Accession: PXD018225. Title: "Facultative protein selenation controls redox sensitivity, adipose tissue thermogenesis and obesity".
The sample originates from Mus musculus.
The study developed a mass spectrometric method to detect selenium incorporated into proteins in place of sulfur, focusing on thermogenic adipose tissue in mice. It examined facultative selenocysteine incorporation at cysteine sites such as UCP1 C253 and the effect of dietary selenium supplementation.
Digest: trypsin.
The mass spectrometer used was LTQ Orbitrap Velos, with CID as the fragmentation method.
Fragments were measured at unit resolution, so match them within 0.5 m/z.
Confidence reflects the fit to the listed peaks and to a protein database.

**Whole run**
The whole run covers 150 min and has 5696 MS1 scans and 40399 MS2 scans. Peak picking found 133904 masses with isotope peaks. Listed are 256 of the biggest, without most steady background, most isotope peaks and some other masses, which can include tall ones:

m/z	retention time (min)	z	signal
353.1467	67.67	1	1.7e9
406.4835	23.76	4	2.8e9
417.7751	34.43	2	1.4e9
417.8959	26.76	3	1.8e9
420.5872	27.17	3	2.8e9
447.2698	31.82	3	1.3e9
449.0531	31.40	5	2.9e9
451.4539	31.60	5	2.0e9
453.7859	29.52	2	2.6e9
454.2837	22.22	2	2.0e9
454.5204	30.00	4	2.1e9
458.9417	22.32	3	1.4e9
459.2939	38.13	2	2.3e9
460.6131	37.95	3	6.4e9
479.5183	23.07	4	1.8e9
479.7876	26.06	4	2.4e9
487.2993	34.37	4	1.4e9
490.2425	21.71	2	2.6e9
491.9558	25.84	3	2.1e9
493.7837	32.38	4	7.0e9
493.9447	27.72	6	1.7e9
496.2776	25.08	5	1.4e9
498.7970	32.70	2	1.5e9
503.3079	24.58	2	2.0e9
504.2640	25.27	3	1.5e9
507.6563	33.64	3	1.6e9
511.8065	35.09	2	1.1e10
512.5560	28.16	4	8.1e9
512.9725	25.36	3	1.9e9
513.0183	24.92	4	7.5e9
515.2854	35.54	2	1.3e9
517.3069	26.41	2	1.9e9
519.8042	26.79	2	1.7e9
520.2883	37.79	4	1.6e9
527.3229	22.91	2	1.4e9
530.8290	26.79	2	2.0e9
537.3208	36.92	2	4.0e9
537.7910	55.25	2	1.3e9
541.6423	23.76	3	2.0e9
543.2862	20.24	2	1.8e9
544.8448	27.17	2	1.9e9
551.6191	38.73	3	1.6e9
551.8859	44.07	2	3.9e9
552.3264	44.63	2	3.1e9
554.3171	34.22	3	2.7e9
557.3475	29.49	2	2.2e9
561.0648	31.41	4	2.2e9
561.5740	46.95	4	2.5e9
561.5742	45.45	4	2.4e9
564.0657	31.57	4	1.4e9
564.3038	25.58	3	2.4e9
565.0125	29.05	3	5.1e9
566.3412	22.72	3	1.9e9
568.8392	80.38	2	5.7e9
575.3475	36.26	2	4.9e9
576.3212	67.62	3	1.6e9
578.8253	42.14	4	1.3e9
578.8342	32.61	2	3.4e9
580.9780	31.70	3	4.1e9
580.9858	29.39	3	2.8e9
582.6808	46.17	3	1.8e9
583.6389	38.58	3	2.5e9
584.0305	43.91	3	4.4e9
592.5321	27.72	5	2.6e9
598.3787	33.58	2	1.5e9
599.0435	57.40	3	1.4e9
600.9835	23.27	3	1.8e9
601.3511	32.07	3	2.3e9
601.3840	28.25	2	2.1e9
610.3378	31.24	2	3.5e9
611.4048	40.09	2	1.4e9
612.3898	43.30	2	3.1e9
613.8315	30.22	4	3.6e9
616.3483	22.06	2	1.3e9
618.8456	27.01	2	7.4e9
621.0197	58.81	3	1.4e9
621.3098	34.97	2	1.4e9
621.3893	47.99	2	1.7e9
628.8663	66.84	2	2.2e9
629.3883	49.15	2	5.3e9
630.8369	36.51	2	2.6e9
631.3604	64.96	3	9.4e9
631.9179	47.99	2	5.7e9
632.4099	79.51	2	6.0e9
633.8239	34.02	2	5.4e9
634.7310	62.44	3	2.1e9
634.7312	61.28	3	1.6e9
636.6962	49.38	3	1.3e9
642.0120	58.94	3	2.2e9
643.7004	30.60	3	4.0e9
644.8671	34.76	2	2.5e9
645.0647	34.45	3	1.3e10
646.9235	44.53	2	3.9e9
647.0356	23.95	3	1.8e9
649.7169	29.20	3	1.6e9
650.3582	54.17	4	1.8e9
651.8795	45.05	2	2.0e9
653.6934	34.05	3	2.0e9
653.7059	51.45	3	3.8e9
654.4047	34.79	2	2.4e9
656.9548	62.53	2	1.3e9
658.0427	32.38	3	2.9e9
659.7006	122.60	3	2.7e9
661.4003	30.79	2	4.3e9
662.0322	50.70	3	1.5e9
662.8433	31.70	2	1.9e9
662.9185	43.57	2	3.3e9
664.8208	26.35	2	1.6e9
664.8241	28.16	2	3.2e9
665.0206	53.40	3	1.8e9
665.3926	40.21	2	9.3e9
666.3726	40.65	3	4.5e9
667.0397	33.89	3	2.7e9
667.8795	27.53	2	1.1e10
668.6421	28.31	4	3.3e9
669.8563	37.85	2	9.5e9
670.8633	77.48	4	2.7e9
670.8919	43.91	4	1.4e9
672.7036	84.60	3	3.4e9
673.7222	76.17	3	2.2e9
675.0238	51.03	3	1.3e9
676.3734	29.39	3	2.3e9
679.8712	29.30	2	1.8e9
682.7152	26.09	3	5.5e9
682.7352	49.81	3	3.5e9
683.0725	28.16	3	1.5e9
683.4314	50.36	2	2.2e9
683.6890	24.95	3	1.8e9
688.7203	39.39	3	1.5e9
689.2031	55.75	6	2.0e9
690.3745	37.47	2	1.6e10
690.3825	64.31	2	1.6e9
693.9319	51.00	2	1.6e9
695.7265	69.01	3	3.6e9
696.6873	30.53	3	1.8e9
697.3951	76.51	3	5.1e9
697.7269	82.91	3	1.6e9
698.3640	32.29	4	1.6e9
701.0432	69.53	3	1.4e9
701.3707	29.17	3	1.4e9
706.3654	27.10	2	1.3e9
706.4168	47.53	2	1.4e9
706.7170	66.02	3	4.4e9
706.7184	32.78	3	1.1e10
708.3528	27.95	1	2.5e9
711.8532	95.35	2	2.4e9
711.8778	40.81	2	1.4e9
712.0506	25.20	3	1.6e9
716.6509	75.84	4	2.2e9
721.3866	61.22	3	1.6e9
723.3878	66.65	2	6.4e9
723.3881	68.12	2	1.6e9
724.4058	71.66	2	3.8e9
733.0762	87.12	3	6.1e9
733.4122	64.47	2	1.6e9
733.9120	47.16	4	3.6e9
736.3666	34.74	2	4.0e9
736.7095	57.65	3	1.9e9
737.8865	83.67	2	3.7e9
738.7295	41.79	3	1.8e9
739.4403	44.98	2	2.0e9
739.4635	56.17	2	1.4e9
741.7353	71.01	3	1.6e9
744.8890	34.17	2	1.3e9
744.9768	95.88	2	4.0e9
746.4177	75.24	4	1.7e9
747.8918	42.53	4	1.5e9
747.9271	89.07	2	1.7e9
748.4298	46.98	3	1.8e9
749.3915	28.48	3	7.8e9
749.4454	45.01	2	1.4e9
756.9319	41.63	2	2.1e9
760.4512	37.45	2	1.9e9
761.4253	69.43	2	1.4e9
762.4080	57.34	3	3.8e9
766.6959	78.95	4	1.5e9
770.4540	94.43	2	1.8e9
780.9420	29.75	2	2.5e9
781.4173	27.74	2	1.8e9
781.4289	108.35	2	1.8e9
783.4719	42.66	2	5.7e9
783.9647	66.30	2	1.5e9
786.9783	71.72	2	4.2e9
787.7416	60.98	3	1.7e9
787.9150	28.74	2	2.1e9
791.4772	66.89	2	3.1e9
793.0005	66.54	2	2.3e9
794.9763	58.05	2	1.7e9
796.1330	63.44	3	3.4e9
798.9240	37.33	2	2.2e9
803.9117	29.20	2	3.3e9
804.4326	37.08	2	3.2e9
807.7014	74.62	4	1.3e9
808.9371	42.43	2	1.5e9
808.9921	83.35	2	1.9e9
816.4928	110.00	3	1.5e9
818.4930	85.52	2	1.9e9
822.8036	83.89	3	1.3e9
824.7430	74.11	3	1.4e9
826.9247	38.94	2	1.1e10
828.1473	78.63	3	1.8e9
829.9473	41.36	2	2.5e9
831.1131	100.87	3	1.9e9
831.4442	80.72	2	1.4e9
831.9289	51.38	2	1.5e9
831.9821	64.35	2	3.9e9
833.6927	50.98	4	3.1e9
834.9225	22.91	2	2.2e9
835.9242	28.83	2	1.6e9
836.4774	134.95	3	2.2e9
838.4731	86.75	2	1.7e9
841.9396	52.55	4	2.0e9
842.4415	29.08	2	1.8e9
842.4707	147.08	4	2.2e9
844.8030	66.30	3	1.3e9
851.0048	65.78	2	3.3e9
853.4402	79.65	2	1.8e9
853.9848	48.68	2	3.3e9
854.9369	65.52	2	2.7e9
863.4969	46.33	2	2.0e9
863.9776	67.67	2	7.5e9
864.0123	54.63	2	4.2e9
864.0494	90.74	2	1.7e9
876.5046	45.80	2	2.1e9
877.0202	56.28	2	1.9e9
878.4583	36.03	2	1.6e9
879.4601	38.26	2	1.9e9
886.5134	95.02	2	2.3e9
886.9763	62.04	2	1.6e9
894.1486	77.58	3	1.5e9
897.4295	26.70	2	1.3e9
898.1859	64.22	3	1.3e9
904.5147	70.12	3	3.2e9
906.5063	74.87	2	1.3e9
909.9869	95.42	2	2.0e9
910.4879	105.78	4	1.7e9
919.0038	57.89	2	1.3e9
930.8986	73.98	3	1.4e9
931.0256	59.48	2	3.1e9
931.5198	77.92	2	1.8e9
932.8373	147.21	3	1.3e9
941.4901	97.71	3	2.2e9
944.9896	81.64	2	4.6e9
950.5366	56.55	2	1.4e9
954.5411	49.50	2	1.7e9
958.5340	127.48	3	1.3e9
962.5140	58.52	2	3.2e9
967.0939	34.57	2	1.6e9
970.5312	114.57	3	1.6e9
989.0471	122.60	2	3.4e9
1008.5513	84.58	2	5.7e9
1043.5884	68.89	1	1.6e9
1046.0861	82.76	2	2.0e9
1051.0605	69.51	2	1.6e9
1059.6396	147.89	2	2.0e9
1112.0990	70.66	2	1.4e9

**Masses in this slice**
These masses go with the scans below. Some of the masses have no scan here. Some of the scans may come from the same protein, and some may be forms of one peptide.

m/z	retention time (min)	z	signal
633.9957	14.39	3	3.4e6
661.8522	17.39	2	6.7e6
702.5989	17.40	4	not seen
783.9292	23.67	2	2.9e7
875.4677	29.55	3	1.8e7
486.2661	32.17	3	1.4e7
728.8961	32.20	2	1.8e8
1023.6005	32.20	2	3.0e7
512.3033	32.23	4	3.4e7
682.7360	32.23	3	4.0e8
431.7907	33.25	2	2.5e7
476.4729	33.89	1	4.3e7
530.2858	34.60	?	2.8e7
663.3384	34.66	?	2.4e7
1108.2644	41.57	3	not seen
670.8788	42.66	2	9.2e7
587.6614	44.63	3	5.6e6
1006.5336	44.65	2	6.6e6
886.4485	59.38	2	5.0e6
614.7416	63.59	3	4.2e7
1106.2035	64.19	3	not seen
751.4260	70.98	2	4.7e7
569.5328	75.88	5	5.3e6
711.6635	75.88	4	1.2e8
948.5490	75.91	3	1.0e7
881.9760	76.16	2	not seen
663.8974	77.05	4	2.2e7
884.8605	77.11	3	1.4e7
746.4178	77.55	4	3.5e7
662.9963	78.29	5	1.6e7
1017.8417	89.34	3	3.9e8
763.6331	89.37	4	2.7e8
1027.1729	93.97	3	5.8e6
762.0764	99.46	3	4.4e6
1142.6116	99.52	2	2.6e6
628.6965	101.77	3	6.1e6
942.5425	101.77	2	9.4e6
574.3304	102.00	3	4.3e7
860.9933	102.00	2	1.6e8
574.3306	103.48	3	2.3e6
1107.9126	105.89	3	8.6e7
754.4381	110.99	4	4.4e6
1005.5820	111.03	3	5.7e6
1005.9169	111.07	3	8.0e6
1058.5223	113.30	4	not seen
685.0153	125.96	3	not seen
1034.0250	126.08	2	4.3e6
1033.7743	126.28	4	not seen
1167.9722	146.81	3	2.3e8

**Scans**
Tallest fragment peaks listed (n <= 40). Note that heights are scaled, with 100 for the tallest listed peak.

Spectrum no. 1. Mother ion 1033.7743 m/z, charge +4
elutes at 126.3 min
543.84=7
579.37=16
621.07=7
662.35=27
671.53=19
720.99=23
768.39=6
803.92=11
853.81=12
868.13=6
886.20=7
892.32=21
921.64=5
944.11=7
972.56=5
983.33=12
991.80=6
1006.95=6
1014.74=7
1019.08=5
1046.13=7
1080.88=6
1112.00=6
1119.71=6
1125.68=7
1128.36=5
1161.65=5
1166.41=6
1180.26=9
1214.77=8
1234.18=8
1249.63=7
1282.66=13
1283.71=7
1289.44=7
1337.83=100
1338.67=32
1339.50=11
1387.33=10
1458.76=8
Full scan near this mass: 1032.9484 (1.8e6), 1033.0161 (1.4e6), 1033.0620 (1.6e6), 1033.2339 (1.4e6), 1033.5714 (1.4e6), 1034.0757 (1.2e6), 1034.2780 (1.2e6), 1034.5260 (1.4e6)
ID: (tmt)-MLHFQEAATTVPPMC(nem)LLPNSHYEQVMTAFGGK(tmt) [0.90]
Fragment annotation: b(7)(2+) = 543.84, b(8)(2+) = 579.37, b(10)-18(2+) = 671.53, b(11)-18(2+) = 720.99, y(20)-18(3+) = 853.81, y(21)(3+) or b(14)(2+) = 892.32, y(28)(3+) = 1125.68, y(20)(2+) = 1289.44, y(21)(2+) = 1337.83, y(22)(2+) = 1387.33, b(11) = 1458.76

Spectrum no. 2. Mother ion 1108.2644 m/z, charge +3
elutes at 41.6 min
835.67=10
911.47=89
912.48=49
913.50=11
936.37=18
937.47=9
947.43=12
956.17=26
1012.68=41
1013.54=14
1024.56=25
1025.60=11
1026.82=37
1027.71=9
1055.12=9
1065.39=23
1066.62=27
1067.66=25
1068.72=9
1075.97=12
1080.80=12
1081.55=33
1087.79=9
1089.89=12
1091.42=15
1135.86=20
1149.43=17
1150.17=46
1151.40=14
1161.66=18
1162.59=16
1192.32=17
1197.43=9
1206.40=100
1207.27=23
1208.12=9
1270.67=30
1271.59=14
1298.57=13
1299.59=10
ID: (tmt)-GC(nem)GPEK(tmt)DHVYLQLHHLPPEQLATR via the M+1 peak [0.90]
Fragment annotation: y(8) = 911.47, y(8) 13C = 912.48, b(12)(2+) = 956.17, b(13)(2+) = 1012.68, y(9) = 1024.56, y(9) 13C = 1025.60, y(17)(2+) = 1026.82, b(14)(2+) = 1081.55, y(10) = 1161.66, y(10) 13C = 1162.59, b(16)(2+) = 1206.40, b(7) = 1270.67, b(7) 13C = 1271.59, y(11) = 1298.57, y(11) 13C = 1299.59

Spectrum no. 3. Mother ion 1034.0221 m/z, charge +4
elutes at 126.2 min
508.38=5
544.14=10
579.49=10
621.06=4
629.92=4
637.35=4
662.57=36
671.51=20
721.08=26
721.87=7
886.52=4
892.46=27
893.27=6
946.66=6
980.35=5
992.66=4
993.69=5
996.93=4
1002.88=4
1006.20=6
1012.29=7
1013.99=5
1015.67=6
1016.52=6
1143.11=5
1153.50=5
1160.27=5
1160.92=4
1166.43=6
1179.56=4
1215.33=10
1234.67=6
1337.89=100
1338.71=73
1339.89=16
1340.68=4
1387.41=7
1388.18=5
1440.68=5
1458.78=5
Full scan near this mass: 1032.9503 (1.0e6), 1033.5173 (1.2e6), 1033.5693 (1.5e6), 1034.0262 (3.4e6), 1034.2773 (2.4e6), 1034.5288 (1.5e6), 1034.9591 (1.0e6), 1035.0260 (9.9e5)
ID: (tmt)-MLHFQEAATTVPPMC(nem)LLPN(deam)SHYEQVMTAFGGK(tmt) [0.35] or (tmt)-MLHFQEAATTVPPMC(nem)LLPNSHYEQVMTAFGGK(tmt) via the M+1 peak [0.25] or (tmt)-MLHFQEAATTVPPMC(nem)LLPNSHYEQ(deam)VMTAFGGK(tmt) [0.15]
Fragment annotation for the leading candidate: b(6)(2+) = 508.38, b(7)(2+) = 544.14, b(8)(2+) = 579.49, b(9)(2+) = 629.92, y(4) = 637.35, b(10)-18(2+) = 671.51, b(11)-18(2+) = 721.08, b(5) = 886.52, b(6) = 1015.67, b(29)(3+) = 1215.33, b(21)(2+) = 1337.89, b(11)-18 = 1440.68, b(11) = 1458.78

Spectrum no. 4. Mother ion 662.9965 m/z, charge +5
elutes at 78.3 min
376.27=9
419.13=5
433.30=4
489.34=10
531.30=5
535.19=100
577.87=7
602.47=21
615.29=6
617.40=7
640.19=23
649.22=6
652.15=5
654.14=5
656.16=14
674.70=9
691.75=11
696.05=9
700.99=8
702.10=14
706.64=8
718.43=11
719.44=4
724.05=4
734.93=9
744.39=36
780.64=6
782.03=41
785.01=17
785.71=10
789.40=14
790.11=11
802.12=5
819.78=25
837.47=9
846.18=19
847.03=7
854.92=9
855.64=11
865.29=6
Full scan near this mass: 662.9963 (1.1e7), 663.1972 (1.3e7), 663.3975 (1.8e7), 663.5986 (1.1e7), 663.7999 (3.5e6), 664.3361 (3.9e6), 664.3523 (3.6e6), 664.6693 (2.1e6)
ID: (tmt)-VSDK(tmt)EK(tmt)IDQLQEELLHTQLK(tmt) [0.99]
Fragment annotation: y(1) = 376.27, y(2) = 489.34, b(3) = 531.30, y(3) = 617.40, y(4) = 718.43, y(4) 13C = 719.44, b(13)(3+) or b(7)(2+) = 744.39, b(14)(3+) or y(11)-18(2+) = 782.03, b(8)(2+) = 802.12, b(15)(3+) = 819.78, y(5)-18 = 837.47, y(12)(2+) = 854.92, y(5) = 855.64

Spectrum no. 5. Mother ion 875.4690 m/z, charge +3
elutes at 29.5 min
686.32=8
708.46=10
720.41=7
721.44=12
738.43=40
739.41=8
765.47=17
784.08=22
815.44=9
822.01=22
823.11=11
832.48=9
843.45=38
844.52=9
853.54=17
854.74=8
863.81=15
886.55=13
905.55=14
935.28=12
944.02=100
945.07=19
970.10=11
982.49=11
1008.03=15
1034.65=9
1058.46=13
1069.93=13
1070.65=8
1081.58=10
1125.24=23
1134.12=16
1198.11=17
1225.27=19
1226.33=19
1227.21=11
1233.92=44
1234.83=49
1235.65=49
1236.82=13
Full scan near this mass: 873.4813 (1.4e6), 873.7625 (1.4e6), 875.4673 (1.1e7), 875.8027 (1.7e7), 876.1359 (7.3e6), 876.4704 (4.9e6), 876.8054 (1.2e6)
ID: (tmt)-QQAEENEK(tmt)NLEDQFSK(tmt) [0.99]
Fragment annotation: b(4) = 686.32, b(8)(2+) = 708.46, y(4)-18 = 720.41, y(4)-17 = 721.44, y(4) = 738.43, y(4) 13C = 739.41, b(9)(2+) = 765.47, y(9)(2+) = 784.08, b(5) = 815.44, b(10)(2+) = 822.01, y(5) = 853.54, y(5) 13C = 854.74, b(11)(2+) = 886.55, y(11)(2+) = 905.55, b(12)(2+) = 944.02, y(12)(2+) = 970.10, y(6) = 982.49, b(13)(2+) = 1008.03, y(13)(2+) = 1034.65, b(7) = 1058.46, y(14)(2+) = 1069.93, b(14)(2+) = 1081.58, b(15)(2+) or y(15)-18(2+) = 1125.24, y(15)(2+) = 1134.12

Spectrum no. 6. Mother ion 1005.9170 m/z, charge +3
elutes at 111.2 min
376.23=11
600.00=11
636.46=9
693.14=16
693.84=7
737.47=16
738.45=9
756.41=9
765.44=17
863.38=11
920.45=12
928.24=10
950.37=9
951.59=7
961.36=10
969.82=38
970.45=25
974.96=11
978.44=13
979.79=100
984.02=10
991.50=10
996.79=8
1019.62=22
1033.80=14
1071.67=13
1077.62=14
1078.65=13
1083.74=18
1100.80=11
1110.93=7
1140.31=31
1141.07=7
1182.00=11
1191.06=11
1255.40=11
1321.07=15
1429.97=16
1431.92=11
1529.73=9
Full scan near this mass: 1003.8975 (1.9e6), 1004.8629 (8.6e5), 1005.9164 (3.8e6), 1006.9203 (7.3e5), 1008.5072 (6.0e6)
ID: (tmt)-K(tmt)FSYVDADGSPVNVVQLTFLK(tmt) via the M+1 peak [0.70] or (tmt)-K(tmt)FSYVDADGSPVN(deam)VVQLTFLK(tmt) [0.30]
Either deamidation, or the instrument picked a heavier isotope.
Fragment annotation for the leading candidate: y(1) = 376.23, b(6)(2+) = 600.00, y(3) = 636.46, b(8)(2+) = 693.14, y(4) = 737.47, y(4) 13C = 738.45, b(12)(2+) = 863.38, b(13)(2+) = 920.45, b(14)(2+) = 969.82, y(6) = 978.44, y(7) = 1077.62

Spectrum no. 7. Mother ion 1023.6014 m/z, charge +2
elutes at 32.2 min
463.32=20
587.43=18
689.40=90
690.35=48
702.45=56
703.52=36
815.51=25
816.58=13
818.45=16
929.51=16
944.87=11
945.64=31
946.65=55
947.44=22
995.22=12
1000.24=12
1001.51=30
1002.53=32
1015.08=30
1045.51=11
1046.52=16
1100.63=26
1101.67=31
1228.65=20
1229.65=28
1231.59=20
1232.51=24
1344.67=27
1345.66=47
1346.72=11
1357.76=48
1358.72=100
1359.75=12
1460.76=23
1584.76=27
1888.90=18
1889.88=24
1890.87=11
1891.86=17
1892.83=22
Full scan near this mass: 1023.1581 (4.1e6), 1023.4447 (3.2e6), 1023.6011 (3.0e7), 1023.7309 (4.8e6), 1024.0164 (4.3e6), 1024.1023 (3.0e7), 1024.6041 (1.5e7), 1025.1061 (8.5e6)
ID: (tmt)-K(tmt)DIWVQEPESK(tmt) [0.99]
Fragment annotation: y(2) = 463.32, b(1) = 587.43, y(4) = 689.40, y(4) 13C = 690.35, b(2) = 702.45, b(3) = 815.51, b(3) 13C = 816.58, y(5) = 818.45, y(6)-17 = 929.51, y(6) = 946.65, b(4) = 1001.51, y(7) = 1045.51, b(5) = 1100.63, b(6) = 1228.65, y(8) = 1231.59, y(9) = 1344.67, b(7) = 1357.76

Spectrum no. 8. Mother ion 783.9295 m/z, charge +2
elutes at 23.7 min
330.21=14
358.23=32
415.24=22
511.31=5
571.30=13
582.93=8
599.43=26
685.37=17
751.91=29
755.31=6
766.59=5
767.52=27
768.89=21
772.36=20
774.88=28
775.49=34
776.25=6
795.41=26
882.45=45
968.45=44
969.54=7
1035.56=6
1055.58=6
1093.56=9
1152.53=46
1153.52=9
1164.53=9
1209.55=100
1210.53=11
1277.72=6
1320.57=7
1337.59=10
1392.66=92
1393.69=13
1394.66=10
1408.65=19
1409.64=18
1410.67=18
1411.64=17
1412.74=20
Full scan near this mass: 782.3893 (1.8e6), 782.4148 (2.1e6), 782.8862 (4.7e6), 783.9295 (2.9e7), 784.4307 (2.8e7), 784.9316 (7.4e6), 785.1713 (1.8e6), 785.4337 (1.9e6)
ID: (tmt)-QGPSPVSPNALDR [0.99]
Fragment annotation: a(1) = 330.21, b(1) = 358.23, b(2) = 415.24, a(4) or y(5)-17 = 571.30, b(4) = 599.43, y(6) = 685.37, y(7)-17 = 755.31, y(7) = 772.36, p-18(2+) = 774.88, b(6) = 795.41, b(7) = 882.45, y(9) = 968.45, y(9) 13C = 969.54, y(10) = 1055.58, b(9) = 1093.56, y(11) = 1152.53, y(11) 13C = 1153.52, b(10) = 1164.53, y(12) = 1209.55, y(12) 13C = 1210.53, b(11) = 1277.72, b(12) = 1392.66, b(12) 13C = 1393.69

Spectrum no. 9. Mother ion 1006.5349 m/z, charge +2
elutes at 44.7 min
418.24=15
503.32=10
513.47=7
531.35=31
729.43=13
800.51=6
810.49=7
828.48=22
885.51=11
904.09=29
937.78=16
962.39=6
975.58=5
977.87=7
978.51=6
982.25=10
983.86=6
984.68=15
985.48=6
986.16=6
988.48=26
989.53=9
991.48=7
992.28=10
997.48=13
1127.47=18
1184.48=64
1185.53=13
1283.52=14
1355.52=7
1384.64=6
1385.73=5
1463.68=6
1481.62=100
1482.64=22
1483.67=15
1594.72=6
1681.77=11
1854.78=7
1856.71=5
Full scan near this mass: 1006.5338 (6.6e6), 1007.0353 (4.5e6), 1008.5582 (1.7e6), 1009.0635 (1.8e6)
ID: (tmt)-TSLPTVGPSGLYSSSSSR [0.90]
Fragment annotation: b(2) = 418.24, a(3) = 503.32, b(3) = 531.35, b(5) = 729.43, a(6) = 800.51, b(6)-18 = 810.49, b(6) = 828.48, b(7) = 885.51, p-18(2+) = 997.48, y(11) = 1127.47, y(12) = 1184.48, y(12) 13C = 1185.53, y(13) = 1283.52, y(15)-18 = 1463.68, y(15) = 1481.62, y(15) 13C = 1482.64, y(16) = 1594.72, y(17) = 1681.77

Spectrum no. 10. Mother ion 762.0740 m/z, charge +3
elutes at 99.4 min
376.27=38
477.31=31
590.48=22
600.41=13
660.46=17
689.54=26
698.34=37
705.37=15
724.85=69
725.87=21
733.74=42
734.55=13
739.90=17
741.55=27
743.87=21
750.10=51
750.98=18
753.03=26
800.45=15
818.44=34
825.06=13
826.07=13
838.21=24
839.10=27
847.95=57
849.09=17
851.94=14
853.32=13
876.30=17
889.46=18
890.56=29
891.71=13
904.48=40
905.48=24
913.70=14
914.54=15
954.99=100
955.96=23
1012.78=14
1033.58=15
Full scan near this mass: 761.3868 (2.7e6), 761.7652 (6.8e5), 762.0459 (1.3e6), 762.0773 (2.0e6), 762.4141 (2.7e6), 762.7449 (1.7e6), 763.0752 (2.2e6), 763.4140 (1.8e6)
ID: (tmt)-AAFGLSEAGFNTAC(nem)LTK(tmt) [0.99]
Fragment annotation: y(1) = 376.27, y(2) = 477.31, y(3) = 590.48, b(5) or b(12)-18(2+) = 689.54, b(12)(2+) = 698.34, b(13)-18(2+) = 724.85, b(13)(2+) = 733.74, y(4)-18 = 800.45, y(4) = 818.44, b(14)-18(2+) = 839.10, b(14)(2+) = 847.95, y(5) = 889.46, b(15)(2+) = 904.48, b(16)(2+) = 954.99, b(9) = 1033.58

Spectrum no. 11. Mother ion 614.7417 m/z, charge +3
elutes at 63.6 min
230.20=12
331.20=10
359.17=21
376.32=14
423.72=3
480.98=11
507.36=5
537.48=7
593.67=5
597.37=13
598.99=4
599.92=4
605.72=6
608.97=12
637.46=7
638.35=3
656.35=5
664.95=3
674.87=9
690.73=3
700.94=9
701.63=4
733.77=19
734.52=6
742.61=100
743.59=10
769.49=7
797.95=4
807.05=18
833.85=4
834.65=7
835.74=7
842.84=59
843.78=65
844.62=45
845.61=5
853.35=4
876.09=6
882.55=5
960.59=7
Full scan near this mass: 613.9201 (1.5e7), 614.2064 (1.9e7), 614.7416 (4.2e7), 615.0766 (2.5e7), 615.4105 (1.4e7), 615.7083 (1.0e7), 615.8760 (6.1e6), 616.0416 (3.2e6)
ID: (tmt)-EPLSLINLK(tmt)K(tmt) [0.99]
Fragment annotation: a(1) = 331.20, b(1) = 359.17, y(1) = 376.32, y(4)(2+) = 480.98, y(5)(2+) = 537.48, p-18(3+) = 608.97, y(7)(2+) = 637.46, b(4) = 656.35, y(9)(2+) = 742.61, b(5) = 769.49, b(6) = 882.55, y(4) = 960.59

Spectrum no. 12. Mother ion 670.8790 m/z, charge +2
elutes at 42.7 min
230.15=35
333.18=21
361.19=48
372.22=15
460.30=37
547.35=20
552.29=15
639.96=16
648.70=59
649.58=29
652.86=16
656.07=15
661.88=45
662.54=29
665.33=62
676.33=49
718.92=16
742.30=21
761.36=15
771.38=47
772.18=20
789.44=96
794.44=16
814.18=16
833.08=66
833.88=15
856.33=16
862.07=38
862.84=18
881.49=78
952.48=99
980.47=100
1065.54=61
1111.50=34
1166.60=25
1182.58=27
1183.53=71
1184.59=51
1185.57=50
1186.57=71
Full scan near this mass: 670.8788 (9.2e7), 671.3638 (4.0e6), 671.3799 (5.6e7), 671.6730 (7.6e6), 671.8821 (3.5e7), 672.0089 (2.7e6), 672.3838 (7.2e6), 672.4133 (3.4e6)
ID: (tmt)-MVSEIYLTR [0.99]
Fragment annotation: a(1) = 333.18, b(1) = 361.19, y(3)-17 = 372.22, b(2) = 460.30, b(3) = 547.35, y(4) = 552.29, p-18(2+) = 661.88, y(5) = 665.33, b(4) = 676.33, b(5)-18 = 771.38, b(5) = 789.44, y(6) = 794.44, y(7) = 881.49, b(6) = 952.48, y(8) = 980.47, b(7) = 1065.54, b(8) = 1166.60

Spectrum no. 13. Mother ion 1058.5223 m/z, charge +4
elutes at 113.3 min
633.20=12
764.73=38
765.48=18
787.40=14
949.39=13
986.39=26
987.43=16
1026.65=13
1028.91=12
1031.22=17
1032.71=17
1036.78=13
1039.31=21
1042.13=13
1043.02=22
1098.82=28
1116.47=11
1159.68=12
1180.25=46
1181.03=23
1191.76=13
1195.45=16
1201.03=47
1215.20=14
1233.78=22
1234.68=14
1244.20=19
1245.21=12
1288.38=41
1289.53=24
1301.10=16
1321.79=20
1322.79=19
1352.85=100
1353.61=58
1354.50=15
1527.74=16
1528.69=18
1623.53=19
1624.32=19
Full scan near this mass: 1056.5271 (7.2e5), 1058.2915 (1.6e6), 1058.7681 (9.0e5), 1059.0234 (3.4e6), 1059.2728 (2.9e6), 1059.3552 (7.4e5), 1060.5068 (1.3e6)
ID: (tmt)-NK(tmt)DGYVQVEEYIADLYSEEPGEEEPAWVQTER [0.90]
Fragment annotation: y(13)(2+) = 764.73, b(12)(2+) = 949.39, y(8) = 986.39, y(8) 13C = 987.43, b(14)(2+) = 1042.13, b(15)(2+) = 1098.82, b(16)(2+) = 1180.25, b(18)(2+) = 1288.38, b(19)(2+) = 1352.85, y(13) = 1527.74, y(13) 13C = 1528.69, b(24)(2+) = 1623.53

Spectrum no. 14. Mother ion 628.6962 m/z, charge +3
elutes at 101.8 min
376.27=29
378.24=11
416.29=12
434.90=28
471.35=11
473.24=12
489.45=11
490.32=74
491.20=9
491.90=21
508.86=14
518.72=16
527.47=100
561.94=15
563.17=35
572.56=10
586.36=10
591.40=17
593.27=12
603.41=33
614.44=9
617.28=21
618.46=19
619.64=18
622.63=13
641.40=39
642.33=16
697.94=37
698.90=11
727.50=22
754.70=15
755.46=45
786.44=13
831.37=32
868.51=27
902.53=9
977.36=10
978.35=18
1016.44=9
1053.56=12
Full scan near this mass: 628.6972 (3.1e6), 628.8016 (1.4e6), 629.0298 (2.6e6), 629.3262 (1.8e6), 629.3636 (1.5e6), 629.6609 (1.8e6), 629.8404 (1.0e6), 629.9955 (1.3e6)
ID: (tmt)-DPSLLINAC(nem)LNK(tmt) [0.99]
Fragment annotation: y(1) = 376.27, y(4)(2+) = 416.29, b(6)(2+) = 434.90, y(2) = 490.32, y(2) 13C = 491.20, b(7)(2+) = 491.90, y(6)(2+) = 508.86, b(8)(2+) = 527.47, y(3)-17 = 586.36, y(3) = 603.41, b(9)(2+) = 641.40, b(10)(2+) = 697.94, a(5) = 727.50, b(5) = 755.46, y(4) = 831.37, b(6) = 868.51, y(5) = 902.53, y(6) = 1016.44, b(8) = 1053.56

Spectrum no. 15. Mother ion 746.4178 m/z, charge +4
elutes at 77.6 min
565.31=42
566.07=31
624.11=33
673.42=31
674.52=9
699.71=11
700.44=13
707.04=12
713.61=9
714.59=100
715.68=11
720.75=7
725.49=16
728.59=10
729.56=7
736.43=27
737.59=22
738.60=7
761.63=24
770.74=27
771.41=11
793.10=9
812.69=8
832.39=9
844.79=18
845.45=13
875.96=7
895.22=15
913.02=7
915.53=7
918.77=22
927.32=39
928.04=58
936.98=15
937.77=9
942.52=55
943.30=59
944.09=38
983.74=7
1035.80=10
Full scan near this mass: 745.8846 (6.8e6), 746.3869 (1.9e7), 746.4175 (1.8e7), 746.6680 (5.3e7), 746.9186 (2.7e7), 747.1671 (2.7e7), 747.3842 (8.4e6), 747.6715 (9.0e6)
ID: (tmt)-AC(nem)ALSIAESC(nem)RPGDK(tmt)VPSIK(tmt) [0.99]
Fragment annotation: y(12)(3+) = 624.11, y(4) = 673.42, y(4) 13C = 674.52, y(15)(3+) = 728.59, b(11)(2+) = 793.10, b(18)(3+) or b(12)-18(2+) = 832.39, b(14)(2+) = 927.32, y(14)(2+) = 1035.80

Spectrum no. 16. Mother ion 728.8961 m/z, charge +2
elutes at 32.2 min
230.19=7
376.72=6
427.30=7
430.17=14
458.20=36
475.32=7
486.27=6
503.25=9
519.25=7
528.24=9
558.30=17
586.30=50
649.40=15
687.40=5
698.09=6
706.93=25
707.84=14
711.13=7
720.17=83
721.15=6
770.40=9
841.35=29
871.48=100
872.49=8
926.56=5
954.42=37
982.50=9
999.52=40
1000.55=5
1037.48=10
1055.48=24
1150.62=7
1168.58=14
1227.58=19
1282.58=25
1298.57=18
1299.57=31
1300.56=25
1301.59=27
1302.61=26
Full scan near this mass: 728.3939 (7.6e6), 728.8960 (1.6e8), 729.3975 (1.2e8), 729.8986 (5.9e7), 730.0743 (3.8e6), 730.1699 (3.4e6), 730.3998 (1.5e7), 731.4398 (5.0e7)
ID: (tmt)-C(nem)QPSAITLNR [0.99]
Fragment annotation: y(8)-18(2+) = 427.30, a(1) = 430.17, b(1) = 458.20, y(4)-17 = 486.27, y(4) = 503.25, a(2) = 558.30, b(2) = 586.30, y(6) = 687.40, p-18(2+) = 720.17, b(4) = 770.40, b(5) = 841.35, y(8) = 871.48, y(8) 13C = 872.49, a(6) = 926.56, b(6) = 954.42, y(9)-17 = 982.50, y(9) = 999.52, y(9) 13C = 1000.55, b(7)-18 = 1037.48, b(7) = 1055.48, b(8)-18 = 1150.62, b(8) = 1168.58, b(9) = 1282.58

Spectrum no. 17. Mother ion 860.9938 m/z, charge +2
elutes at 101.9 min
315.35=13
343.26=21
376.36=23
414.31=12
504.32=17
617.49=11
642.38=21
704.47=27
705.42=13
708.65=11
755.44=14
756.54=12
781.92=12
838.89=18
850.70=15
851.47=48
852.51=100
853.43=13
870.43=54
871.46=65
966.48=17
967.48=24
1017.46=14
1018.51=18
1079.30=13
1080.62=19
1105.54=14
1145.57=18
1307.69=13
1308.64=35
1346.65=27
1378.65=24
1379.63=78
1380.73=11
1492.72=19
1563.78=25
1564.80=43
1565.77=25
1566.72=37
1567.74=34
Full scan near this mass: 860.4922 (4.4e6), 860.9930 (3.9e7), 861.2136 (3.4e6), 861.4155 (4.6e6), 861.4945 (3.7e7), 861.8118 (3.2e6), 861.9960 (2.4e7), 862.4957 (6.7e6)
ID: (tmt)-IAC(nem)LDFSLQK(tmt) [0.99]
Fragment annotation: a(1) = 315.35, b(1) = 343.26, y(1) = 376.36, b(2) = 414.31, y(2) = 504.32, y(3) = 617.49, b(3) = 642.38, y(4) = 704.47, y(4) 13C = 705.42, b(4) = 755.44, y(5) = 851.47, b(5) = 870.43, y(6) = 966.48, b(6) = 1017.46, y(8) = 1307.69, y(9) = 1378.65

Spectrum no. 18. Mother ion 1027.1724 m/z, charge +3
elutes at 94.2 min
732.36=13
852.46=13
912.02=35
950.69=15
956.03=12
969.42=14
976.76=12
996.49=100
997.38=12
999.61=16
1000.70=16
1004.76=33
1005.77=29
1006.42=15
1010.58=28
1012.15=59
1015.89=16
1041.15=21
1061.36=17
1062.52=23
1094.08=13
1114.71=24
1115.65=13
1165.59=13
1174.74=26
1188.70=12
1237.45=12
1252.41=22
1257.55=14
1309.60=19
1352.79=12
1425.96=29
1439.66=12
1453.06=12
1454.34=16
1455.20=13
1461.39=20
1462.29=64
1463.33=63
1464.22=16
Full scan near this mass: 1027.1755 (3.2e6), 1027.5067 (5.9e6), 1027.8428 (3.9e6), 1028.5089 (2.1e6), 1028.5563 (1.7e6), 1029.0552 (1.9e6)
ID: (tmt)-GNS(fo)SESIEAIREYEEEFFQNSK(tmt) [0.15] or (tmt)-GNSS(fo)ESIEAIREYEEEFFQNSK(tmt) [0.15]
The site of the modification is ambiguous.
Fragment annotation for the leading candidate: b(5) = 732.36, y(5) = 852.46, b(14)(2+) = 912.02, b(15)(2+) = 976.76, y(6) = 999.61, b(16)(2+) = 1041.15, b(8) = 1061.36, b(17)(2+) = 1114.71, y(17)(2+) = 1174.74, b(19)(2+) = 1252.41, y(8) = 1257.55, b(21)(2+) = 1352.79

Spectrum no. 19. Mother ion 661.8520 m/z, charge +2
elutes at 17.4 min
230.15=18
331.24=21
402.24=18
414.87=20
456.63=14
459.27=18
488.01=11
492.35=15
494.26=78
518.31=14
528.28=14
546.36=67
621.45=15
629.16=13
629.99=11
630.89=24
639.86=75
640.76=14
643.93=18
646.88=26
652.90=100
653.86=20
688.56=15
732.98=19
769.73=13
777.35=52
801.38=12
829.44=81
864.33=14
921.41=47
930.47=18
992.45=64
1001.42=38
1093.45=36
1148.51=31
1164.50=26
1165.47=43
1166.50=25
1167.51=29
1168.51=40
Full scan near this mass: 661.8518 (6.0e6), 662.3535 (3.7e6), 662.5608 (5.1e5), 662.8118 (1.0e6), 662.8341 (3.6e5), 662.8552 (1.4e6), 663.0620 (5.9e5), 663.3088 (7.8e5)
ID: (tmt)-TAGSPGETAFR [0.99]
Fragment annotation: b(1) = 331.24, b(2) = 402.24, b(3) = 459.27, y(4) = 494.26, a(4) = 518.31, b(4)-18 = 528.28, b(4) = 546.36, p-18(2+) = 652.90, y(7) = 777.35, a(7) = 801.38, b(7) = 829.44, y(8) = 864.33, y(9) = 921.41, b(8) = 930.47, y(10) = 992.45, b(9) = 1001.42, b(10) = 1148.51

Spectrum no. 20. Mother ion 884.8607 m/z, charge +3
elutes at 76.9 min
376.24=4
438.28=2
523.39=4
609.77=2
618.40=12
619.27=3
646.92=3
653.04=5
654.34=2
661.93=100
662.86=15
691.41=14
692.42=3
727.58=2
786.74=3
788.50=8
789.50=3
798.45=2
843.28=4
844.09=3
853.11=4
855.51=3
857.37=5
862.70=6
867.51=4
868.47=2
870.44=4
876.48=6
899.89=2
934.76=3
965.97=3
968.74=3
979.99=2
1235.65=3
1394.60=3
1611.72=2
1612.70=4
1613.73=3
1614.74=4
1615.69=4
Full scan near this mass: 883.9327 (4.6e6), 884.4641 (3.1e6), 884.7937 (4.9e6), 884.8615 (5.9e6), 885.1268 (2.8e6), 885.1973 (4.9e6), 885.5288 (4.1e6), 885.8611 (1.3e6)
ID: (tmt)-EK(tmt)IDQLQEELLHTQLK(tmt) [0.90]
Fragment annotation: y(1) = 376.24, b(9)(2+) = 786.74, b(10)(2+) = 843.28, y(5) = 855.51, y(6) = 968.74

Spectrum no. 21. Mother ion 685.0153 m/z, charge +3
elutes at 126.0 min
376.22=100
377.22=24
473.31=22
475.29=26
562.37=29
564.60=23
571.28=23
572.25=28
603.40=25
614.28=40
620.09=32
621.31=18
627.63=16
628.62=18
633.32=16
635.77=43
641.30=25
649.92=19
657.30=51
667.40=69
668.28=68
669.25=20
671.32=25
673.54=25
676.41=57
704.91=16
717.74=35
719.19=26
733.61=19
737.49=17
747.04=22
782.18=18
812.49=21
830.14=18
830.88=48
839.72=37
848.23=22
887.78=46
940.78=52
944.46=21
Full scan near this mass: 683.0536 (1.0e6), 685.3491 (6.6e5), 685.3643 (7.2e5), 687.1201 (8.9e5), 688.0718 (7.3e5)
ID: (ac)-MDDSEVESTASILASVK(tmt) [0.99]
Fragment annotation: y(1) = 376.22, y(1) 13C = 377.22, y(2) = 475.29, y(3) = 562.37, y(10)(2+) = 603.40, b(5) = 620.09, y(4) = 633.32, y(12)(2+) = 717.74, b(6) = 719.19, b(14)-18(2+) = 737.49, y(13)(2+) = 782.18, b(16)(2+) = 839.72, b(7) = 848.23, y(16)(2+) = 940.78

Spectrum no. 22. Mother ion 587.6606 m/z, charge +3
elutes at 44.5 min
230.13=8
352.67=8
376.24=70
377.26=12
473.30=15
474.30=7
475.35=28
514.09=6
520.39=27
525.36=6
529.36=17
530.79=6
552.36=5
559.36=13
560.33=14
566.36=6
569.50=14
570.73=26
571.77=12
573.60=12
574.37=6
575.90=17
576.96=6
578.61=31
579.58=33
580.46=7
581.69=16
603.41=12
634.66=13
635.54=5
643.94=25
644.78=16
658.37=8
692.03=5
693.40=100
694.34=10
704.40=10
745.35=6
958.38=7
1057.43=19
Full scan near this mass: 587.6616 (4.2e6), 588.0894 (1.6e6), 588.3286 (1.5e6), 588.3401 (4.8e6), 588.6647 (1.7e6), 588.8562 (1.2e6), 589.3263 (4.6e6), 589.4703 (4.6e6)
ID: (tmt)-GLNC(nem)DTVTQVK(tmt) [0.99]
Fragment annotation: y(4)(2+) = 352.67, y(1) = 376.24, y(1) 13C = 377.26, y(2) = 475.35, b(7)-18(2+) = 520.39, b(7)(2+) = 529.36, b(8)-18(2+) = 570.73, b(8)(2+) = 579.58, p-18(3+) = 581.69, y(3) = 603.41, b(9)(2+) = 643.94, b(10)(2+) = 693.40, y(4) = 704.40, b(6) = 958.38, b(7) = 1057.43

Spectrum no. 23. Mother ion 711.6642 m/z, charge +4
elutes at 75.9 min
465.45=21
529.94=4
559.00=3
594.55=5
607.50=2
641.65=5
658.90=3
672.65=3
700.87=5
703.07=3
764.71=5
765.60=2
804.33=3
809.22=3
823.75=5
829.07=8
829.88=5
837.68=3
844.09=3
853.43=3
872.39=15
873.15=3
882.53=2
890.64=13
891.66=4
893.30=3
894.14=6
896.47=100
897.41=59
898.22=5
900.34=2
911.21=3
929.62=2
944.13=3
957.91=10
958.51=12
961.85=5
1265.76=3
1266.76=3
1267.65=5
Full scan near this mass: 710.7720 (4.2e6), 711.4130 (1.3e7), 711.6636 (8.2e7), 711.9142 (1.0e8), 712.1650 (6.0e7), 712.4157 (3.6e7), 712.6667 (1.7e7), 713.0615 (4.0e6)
ID: (tmt)-GFC(nem)FITFK(tmt)EEEPVK(tmt)K(tmt) [0.99]
Fragment annotation: y(4)(2+) = 465.45, y(5)(2+) = 529.94, y(6)(2+) = 594.55, y(7)(2+) = 658.90, b(8)(2+) = 764.71, b(9)(2+) = 829.07, y(8)(2+) = 837.68, y(9)(2+) = 911.21, y(4) = 929.62, b(11)(2+) = 957.91, y(10)(2+) = 961.85

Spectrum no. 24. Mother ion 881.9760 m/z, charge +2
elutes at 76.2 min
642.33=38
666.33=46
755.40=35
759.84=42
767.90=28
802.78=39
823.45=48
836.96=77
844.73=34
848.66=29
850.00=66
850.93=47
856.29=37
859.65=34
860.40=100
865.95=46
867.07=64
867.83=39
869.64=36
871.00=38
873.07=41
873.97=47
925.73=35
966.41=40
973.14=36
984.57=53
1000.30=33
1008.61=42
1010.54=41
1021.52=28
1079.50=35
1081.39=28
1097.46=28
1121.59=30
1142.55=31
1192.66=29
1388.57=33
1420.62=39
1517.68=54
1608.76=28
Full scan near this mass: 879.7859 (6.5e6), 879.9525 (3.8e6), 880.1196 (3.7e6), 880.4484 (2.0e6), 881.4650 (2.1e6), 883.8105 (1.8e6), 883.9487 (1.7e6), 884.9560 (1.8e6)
ID: (tmt)-LC(nem)ALQTIYGAEAR [0.99]
Fragment annotation: b(3) = 642.33, y(6) = 666.33, b(4) = 755.40, p-18(2+) = 873.07, b(6) = 984.57, y(9) = 1008.61, b(7) = 1097.46, y(10) = 1121.59, y(11) = 1192.66, b(10) = 1388.57, y(12) = 1420.62, b(11) = 1517.68

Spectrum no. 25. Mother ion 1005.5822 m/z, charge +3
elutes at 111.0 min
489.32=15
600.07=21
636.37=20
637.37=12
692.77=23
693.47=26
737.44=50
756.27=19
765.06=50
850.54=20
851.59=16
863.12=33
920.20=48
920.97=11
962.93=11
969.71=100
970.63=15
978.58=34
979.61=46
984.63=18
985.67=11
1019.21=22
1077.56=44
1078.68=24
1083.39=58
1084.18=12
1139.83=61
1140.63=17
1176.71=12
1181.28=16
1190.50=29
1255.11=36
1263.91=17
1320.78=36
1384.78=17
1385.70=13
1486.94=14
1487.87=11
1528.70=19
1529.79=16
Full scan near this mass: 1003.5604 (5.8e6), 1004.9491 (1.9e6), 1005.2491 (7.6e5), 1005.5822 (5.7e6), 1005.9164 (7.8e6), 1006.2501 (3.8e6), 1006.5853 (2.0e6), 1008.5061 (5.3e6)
ID: (tmt)-K(tmt)FSYVDADGSPVNVVQLTFLK(tmt) [0.99]
Fragment annotation: y(2) = 489.32, b(6)(2+) = 600.07, y(3) = 636.37, b(8)(2+) = 692.77, y(4) = 737.44, b(10)(2+) = 765.06, y(5) = 850.54, b(12)(2+) = 863.12, b(13)(2+) = 920.20, b(14)(2+) = 969.71, y(6) = 978.58, b(4) = 984.63, b(4) 13C = 985.67, b(15)(2+) = 1019.21, y(7) = 1077.56, y(7) 13C = 1078.68, b(16)(2+) = 1083.39, b(17)(2+) = 1139.83, y(8) = 1176.71, b(18)-18(2+) = 1181.28, b(18)(2+) = 1190.50, b(19)(2+) = 1263.91, b(8) = 1384.78, b(8) 13C = 1385.70, y(11) = 1486.94, y(11) 13C = 1487.87, b(10) = 1528.70, b(10) 13C = 1529.79

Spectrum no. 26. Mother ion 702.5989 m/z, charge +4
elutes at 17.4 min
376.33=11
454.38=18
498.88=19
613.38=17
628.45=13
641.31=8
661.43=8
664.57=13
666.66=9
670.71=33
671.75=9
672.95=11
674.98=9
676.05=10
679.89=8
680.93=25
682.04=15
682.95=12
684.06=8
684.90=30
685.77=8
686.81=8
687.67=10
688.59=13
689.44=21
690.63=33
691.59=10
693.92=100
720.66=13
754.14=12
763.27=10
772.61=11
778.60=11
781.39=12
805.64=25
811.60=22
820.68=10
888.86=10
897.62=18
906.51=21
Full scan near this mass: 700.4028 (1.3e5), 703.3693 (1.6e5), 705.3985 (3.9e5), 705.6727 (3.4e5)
ID: (tmt)-APNTPASGAN(-nh3)GDGSM(ox)SQTQSGSTVK(tmt) [0.15] or (tmt)-APNTPASGANGDGSM(ox)SQ(-nh3)TQSGSTVK(tmt) [0.10] or (tmt)-APNTPASGANGDGSM(ox)SQTQ(-nh3)SGSTVK(tmt) [0.10]
The site of the modification is ambiguous.
Fragment annotation for the leading candidate: y(1) = 376.33, b(4) = 613.38, y(5) = 720.66, b(6) = 781.39, y(16)(2+) = 906.51

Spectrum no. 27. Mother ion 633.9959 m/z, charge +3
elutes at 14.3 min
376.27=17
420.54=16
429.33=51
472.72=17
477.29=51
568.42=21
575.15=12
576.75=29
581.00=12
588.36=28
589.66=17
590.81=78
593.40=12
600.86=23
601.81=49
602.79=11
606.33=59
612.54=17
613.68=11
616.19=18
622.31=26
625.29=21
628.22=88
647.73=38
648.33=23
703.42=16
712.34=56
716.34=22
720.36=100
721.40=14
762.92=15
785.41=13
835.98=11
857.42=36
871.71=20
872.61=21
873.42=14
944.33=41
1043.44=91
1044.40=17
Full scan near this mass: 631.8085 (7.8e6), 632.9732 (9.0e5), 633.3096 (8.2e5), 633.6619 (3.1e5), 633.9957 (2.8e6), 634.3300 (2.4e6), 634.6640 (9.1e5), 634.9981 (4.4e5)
ID: (tmt)-TQEQC(nem)VHNETK(tmt) [0.99]
Fragment annotation: y(1) = 376.27, y(5)(2+) = 429.33, b(5)(2+) = 472.72, y(2) = 477.29, b(3) or y(3)-18 = 588.36, b(7)(2+) = 590.81, y(3) = 606.33, p-18(3+) = 628.22, b(8)(2+) = 647.73, b(9)-18(2+) or y(4)-17 = 703.42, b(9)(2+) = 712.34, b(4) = 716.34, y(4) = 720.36, b(10)(2+) = 762.92, y(10)(2+) = 785.41, y(5) = 857.42, b(5) = 944.33, b(6) = 1043.44, b(6) 13C = 1044.40

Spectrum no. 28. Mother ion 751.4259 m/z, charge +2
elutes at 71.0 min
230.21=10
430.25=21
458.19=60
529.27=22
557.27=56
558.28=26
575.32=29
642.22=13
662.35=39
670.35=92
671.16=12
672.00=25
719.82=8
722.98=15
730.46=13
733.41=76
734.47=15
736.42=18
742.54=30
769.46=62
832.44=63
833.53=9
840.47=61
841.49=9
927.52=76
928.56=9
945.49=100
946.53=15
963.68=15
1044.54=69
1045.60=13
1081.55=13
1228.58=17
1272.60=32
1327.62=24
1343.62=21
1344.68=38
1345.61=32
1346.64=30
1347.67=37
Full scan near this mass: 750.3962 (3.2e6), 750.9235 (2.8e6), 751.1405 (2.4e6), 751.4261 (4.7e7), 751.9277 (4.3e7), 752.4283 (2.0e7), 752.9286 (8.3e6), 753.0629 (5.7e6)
ID: (tmt)-C(nem)VLVASPGFVR [0.99]
Fragment annotation: a(1) = 430.25, b(1) = 458.19, a(2) = 529.27, b(2) = 557.27, y(5) = 575.32, a(3) = 642.22, y(6) = 662.35, b(3) = 670.35, b(3) 13C = 671.16, y(7) = 733.41, y(7) 13C = 734.47, p-18(2+) = 742.54, b(4) = 769.46, y(8) = 832.44, y(8) 13C = 833.53, b(5) = 840.47, b(5) 13C = 841.49, b(6) = 927.52, b(6) 13C = 928.56, y(9) = 945.49, y(9) 13C = 946.53, y(10) = 1044.54, y(10) 13C = 1045.60, b(8) = 1081.55, b(9) = 1228.58, b(10) = 1327.62

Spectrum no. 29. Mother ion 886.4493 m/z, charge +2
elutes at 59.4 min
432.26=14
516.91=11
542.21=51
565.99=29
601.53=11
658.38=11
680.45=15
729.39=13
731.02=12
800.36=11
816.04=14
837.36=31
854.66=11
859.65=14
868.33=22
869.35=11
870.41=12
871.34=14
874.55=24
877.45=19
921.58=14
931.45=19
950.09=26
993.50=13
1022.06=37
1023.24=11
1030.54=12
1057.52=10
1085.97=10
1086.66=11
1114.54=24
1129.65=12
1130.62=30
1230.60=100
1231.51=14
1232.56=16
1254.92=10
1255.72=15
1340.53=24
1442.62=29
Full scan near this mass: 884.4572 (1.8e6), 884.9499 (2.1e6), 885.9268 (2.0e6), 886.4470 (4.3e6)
ID: (ac)-MRPDSLVMAAPEGSLR [0.99]
Fragment annotation: y(4) = 432.26, b(4) = 542.21, y(6) = 658.38, y(7) = 729.39, y(8) = 800.36, p-18(2+) = 877.45, y(9) = 931.45, y(10) = 1030.54, b(10) = 1114.54, y(12) = 1230.60, y(12) 13C = 1231.51, b(12) = 1340.53, y(14) = 1442.62

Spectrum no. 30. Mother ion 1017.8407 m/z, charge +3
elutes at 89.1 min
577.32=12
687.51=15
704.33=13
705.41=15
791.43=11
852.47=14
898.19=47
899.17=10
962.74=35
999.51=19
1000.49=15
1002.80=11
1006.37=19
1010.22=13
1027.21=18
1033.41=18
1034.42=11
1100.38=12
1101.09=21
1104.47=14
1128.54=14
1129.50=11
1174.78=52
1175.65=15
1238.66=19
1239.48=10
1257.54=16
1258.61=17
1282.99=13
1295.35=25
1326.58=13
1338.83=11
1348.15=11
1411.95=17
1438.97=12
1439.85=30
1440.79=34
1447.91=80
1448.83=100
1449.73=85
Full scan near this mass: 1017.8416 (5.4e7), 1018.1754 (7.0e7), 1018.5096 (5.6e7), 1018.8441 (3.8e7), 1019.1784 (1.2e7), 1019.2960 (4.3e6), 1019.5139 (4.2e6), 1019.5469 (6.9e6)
ID: (tmt)-GNSSESIEAIREYEEEFFQNSK(tmt) [0.99]
Fragment annotation: y(3) = 577.32, b(11)(2+) = 687.51, b(5) = 704.33, y(4) = 705.41, b(6) = 791.43, y(5) = 852.47, b(14)(2+) = 898.19, b(15)(2+) = 962.74, y(6) = 999.51, y(14)(2+) = 1010.22, b(16)(2+) = 1027.21, b(8) = 1033.41, b(8) 13C = 1034.42, b(17)(2+) = 1100.38, b(9) = 1104.47, y(7) = 1128.54, y(7) 13C = 1129.50, y(17)(2+) = 1174.78, y(8) = 1257.54, y(19)(2+) = 1282.99, b(20)(2+) = 1295.35, y(20)(2+) = 1326.58, b(21)(2+) = 1338.83

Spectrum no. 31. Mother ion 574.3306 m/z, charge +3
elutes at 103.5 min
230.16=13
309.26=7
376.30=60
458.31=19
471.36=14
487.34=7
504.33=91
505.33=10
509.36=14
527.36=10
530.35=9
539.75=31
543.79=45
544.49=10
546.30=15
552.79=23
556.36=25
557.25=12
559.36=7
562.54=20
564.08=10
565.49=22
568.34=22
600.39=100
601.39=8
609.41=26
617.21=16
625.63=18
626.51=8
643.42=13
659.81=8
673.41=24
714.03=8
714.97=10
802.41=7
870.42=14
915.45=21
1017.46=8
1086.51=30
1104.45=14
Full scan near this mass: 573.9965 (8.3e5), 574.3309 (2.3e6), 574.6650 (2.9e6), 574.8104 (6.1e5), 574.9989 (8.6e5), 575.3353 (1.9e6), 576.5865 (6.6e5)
The same neutral mass as scan 17, in a different charge state, but 2 min later. Shared peaks include that scan's b(5), b(6), y(1), y(2) and y(3).
ID: (tmt)-IAC(nem)LDFSLQK(tmt) [0.99]
Fragment annotation: y(3)(2+) = 309.26, y(1) = 376.30, y(2)-17 = 487.34, y(2) = 504.33, y(2) 13C = 505.33, b(6)(2+) = 509.36, b(7)-18(2+) = 543.79, b(7)(2+) = 552.79, p-18(3+) = 568.34, b(8)-18(2+) or y(3)-17 = 600.39, b(8)(2+) = 609.41, y(3) = 617.21, b(9)(2+) = 673.41, b(5) = 870.42, b(6) = 1017.46, b(7)-18 = 1086.51, b(7) = 1104.45

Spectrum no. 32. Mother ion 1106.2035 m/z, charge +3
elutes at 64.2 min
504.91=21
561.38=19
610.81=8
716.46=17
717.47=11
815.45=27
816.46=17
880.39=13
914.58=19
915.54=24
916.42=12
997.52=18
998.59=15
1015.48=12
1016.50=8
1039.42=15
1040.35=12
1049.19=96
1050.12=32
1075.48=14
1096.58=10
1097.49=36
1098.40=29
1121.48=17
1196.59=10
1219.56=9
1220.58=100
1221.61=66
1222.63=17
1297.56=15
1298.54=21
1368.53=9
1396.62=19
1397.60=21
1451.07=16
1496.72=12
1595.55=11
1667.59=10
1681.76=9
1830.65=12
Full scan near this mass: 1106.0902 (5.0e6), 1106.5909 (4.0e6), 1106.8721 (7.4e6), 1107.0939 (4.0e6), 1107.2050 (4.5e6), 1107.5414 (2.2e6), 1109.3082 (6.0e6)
ID: (tmt)-HVNGQDQIVPGLYAC(nem)GEAAC(nem)ASVHGANR [0.90]
Fragment annotation: b(7)(2+) = 504.91, b(8)(2+) = 561.38, b(9)(2+) or y(16)(3+) = 610.81, b(6) = 880.39, y(16)(2+) = 915.54, y(9) = 1039.42, y(9) 13C = 1040.35, y(19)(2+) = 1049.19, b(8) = 1121.48, y(22)(2+) = 1219.56, b(9) = 1220.58, b(9) 13C = 1221.61, b(24)(2+) = 1451.07, y(14) = 1595.55

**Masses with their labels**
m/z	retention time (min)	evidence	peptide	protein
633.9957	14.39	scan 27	(tmt)-TQEQC(nem)VHNETK(tmt)	Opa1
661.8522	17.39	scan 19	(tmt)-TAGSPGETAFR	Opa1
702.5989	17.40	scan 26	(tmt)-APNTPASGAN(-nh3)GDGSM(ox)SQTQSGSTVK(tmt) (only a guess)	Protease 1 (P15636) of Achromobacter lyticus, a contaminant, if the peptide is right
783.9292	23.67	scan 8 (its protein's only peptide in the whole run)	(tmt)-QGPSPVSPNALDR	Dab2ip (rests on one peptide)
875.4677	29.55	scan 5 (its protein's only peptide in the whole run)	(tmt)-QQAEENEK(tmt)NLEDQFSK(tmt)	Rftn1 (rests on one peptide)
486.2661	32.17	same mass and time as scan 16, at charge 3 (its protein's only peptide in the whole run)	(tmt)-C(nem)QPSAITLNR	Nploc4 (rests on one peptide)
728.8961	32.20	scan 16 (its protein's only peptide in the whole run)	(tmt)-C(nem)QPSAITLNR	Nploc4 (rests on one peptide)
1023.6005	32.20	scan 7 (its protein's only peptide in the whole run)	(tmt)-K(tmt)DIWVQEPESK(tmt)	Maoa (rests on one peptide)
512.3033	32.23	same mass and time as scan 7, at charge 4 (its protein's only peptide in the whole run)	(tmt)-K(tmt)DIWVQEPESK(tmt)	Maoa (rests on one peptide)
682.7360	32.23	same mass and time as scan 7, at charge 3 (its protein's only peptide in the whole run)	(tmt)-K(tmt)DIWVQEPESK(tmt)	Maoa (rests on one peptide)
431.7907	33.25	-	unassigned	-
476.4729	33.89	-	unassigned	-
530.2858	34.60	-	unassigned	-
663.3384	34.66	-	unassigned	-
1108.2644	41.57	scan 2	(tmt)-GC(nem)GPEK(tmt)DHVYLQLHHLPPEQLATR via the M+1 peak	Sdha
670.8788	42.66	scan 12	(tmt)-MVSEIYLTR	Plxna1 (or a close relative)
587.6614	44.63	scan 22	(tmt)-GLNC(nem)DTVTQVK(tmt)	Plxna1
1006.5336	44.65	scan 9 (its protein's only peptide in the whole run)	(tmt)-TSLPTVGPSGLYSSSSSR	Atf7ip (rests on one peptide)
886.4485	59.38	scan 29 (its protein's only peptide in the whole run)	(ac)-MRPDSLVMAAPEGSLR	Lmf1 (rests on one peptide)
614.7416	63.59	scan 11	(tmt)-EPLSLINLK(tmt)K(tmt)	Pgam5 (or a close relative)
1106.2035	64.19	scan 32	(tmt)-HVNGQDQIVPGLYAC(nem)GEAAC(nem)ASVHGANR	Sdha
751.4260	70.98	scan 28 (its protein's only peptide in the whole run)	(tmt)-C(nem)VLVASPGFVR	Pelo (rests on one peptide)
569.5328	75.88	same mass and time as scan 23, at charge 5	(tmt)-GFC(nem)FITFK(tmt)EEEPVK(tmt)K(tmt)	Hnrnpd
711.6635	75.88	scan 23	(tmt)-GFC(nem)FITFK(tmt)EEEPVK(tmt)K(tmt)	Hnrnpd
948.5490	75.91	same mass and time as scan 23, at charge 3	(tmt)-GFC(nem)FITFK(tmt)EEEPVK(tmt)K(tmt)	Hnrnpd
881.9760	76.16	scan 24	(tmt)-LC(nem)ALQTIYGAEAR	Sdha
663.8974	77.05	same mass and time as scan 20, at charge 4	(tmt)-EK(tmt)IDQLQEELLHTQLK(tmt)	Opa1
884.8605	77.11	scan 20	(tmt)-EK(tmt)IDQLQEELLHTQLK(tmt)	Opa1
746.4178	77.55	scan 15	(tmt)-AC(nem)ALSIAESC(nem)RPGDK(tmt)VPSIK(tmt)	Sdha
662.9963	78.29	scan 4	(tmt)-VSDK(tmt)EK(tmt)IDQLQEELLHTQLK(tmt)	Opa1
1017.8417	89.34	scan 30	(tmt)-GNSSESIEAIREYEEEFFQNSK(tmt)	Opa1
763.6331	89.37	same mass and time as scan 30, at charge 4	(tmt)-GNSSESIEAIREYEEEFFQNSK(tmt)	Opa1
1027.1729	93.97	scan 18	(tmt)-GNS(fo)SESIEAIREYEEEFFQNSK(tmt) (only a guess)	Opa1, if the peptide is right
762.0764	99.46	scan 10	(tmt)-AAFGLSEAGFNTAC(nem)LTK(tmt)	Sdha
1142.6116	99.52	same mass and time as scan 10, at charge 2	(tmt)-AAFGLSEAGFNTAC(nem)LTK(tmt)	Sdha
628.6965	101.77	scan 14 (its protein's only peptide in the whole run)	(tmt)-DPSLLINAC(nem)LNK(tmt)	Wdr13 (rests on one peptide)
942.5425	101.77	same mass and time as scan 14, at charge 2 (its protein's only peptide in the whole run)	(tmt)-DPSLLINAC(nem)LNK(tmt)	Wdr13 (rests on one peptide)
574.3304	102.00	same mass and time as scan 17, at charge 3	(tmt)-IAC(nem)LDFSLQK(tmt)	Tcp1
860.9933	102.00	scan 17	(tmt)-IAC(nem)LDFSLQK(tmt)	Tcp1
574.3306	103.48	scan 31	(tmt)-IAC(nem)LDFSLQK(tmt)	Tcp1
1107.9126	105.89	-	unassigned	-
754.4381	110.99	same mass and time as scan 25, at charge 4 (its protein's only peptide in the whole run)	(tmt)-K(tmt)FSYVDADGSPVNVVQLTFLK(tmt)	Col5a3 (rests on one peptide)
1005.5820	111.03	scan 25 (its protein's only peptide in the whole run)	(tmt)-K(tmt)FSYVDADGSPVNVVQLTFLK(tmt)	Col5a3 (rests on one peptide)
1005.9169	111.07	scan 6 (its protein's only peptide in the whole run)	(tmt)-K(tmt)FSYVDADGSPVNVVQLTFLK(tmt) via the M+1 peak (uncertain)	Col5a3 (rests on one peptide)
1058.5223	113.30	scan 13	(tmt)-NK(tmt)DGYVQVEEYIADLYSEEPGEEEPAWVQTER	Rcn3
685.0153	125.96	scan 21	(ac)-MDDSEVESTASILASVK(tmt)	Ctnnd1
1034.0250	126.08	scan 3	(tmt)-MLHFQEAATTVPPMC(nem)LLPN(deam)SHYEQVMTAFGGK(tmt) (only a guess)	Hacl1, if the peptide is right
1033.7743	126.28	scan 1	(tmt)-MLHFQEAATTVPPMC(nem)LLPNSHYEQVMTAFGGK(tmt)	Hacl1
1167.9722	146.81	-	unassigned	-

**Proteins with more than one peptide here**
- Scans 2, 10, 15, 24 and 32: 5 peptides of Succinate dehydrogenase [ubiquinone] flavoprotein subunit, mitochondrial (Sdha, Q8K2B3). These scans cover residues 76-92, 356-379, 424-451, 466-485 and 573-585 of its 664 residues.
- Scans 4, 19, 20, 27 and 30: 5 peptides of Dynamin-like GTPase OPA1, mitochondrial (Opa1, P58281). These scans cover residues 184-194, 209-228, 506-527 and 782-792 of its 960 residues. Scan 18 may belong here too.
- Scans 12 and 22: 2 peptides of Plexin-A1 (Plxna1, P70206). These scans cover residues 1520-1530 and 1672-1680 of its 1894 residues. 1 of the peptides could also come from a close relative.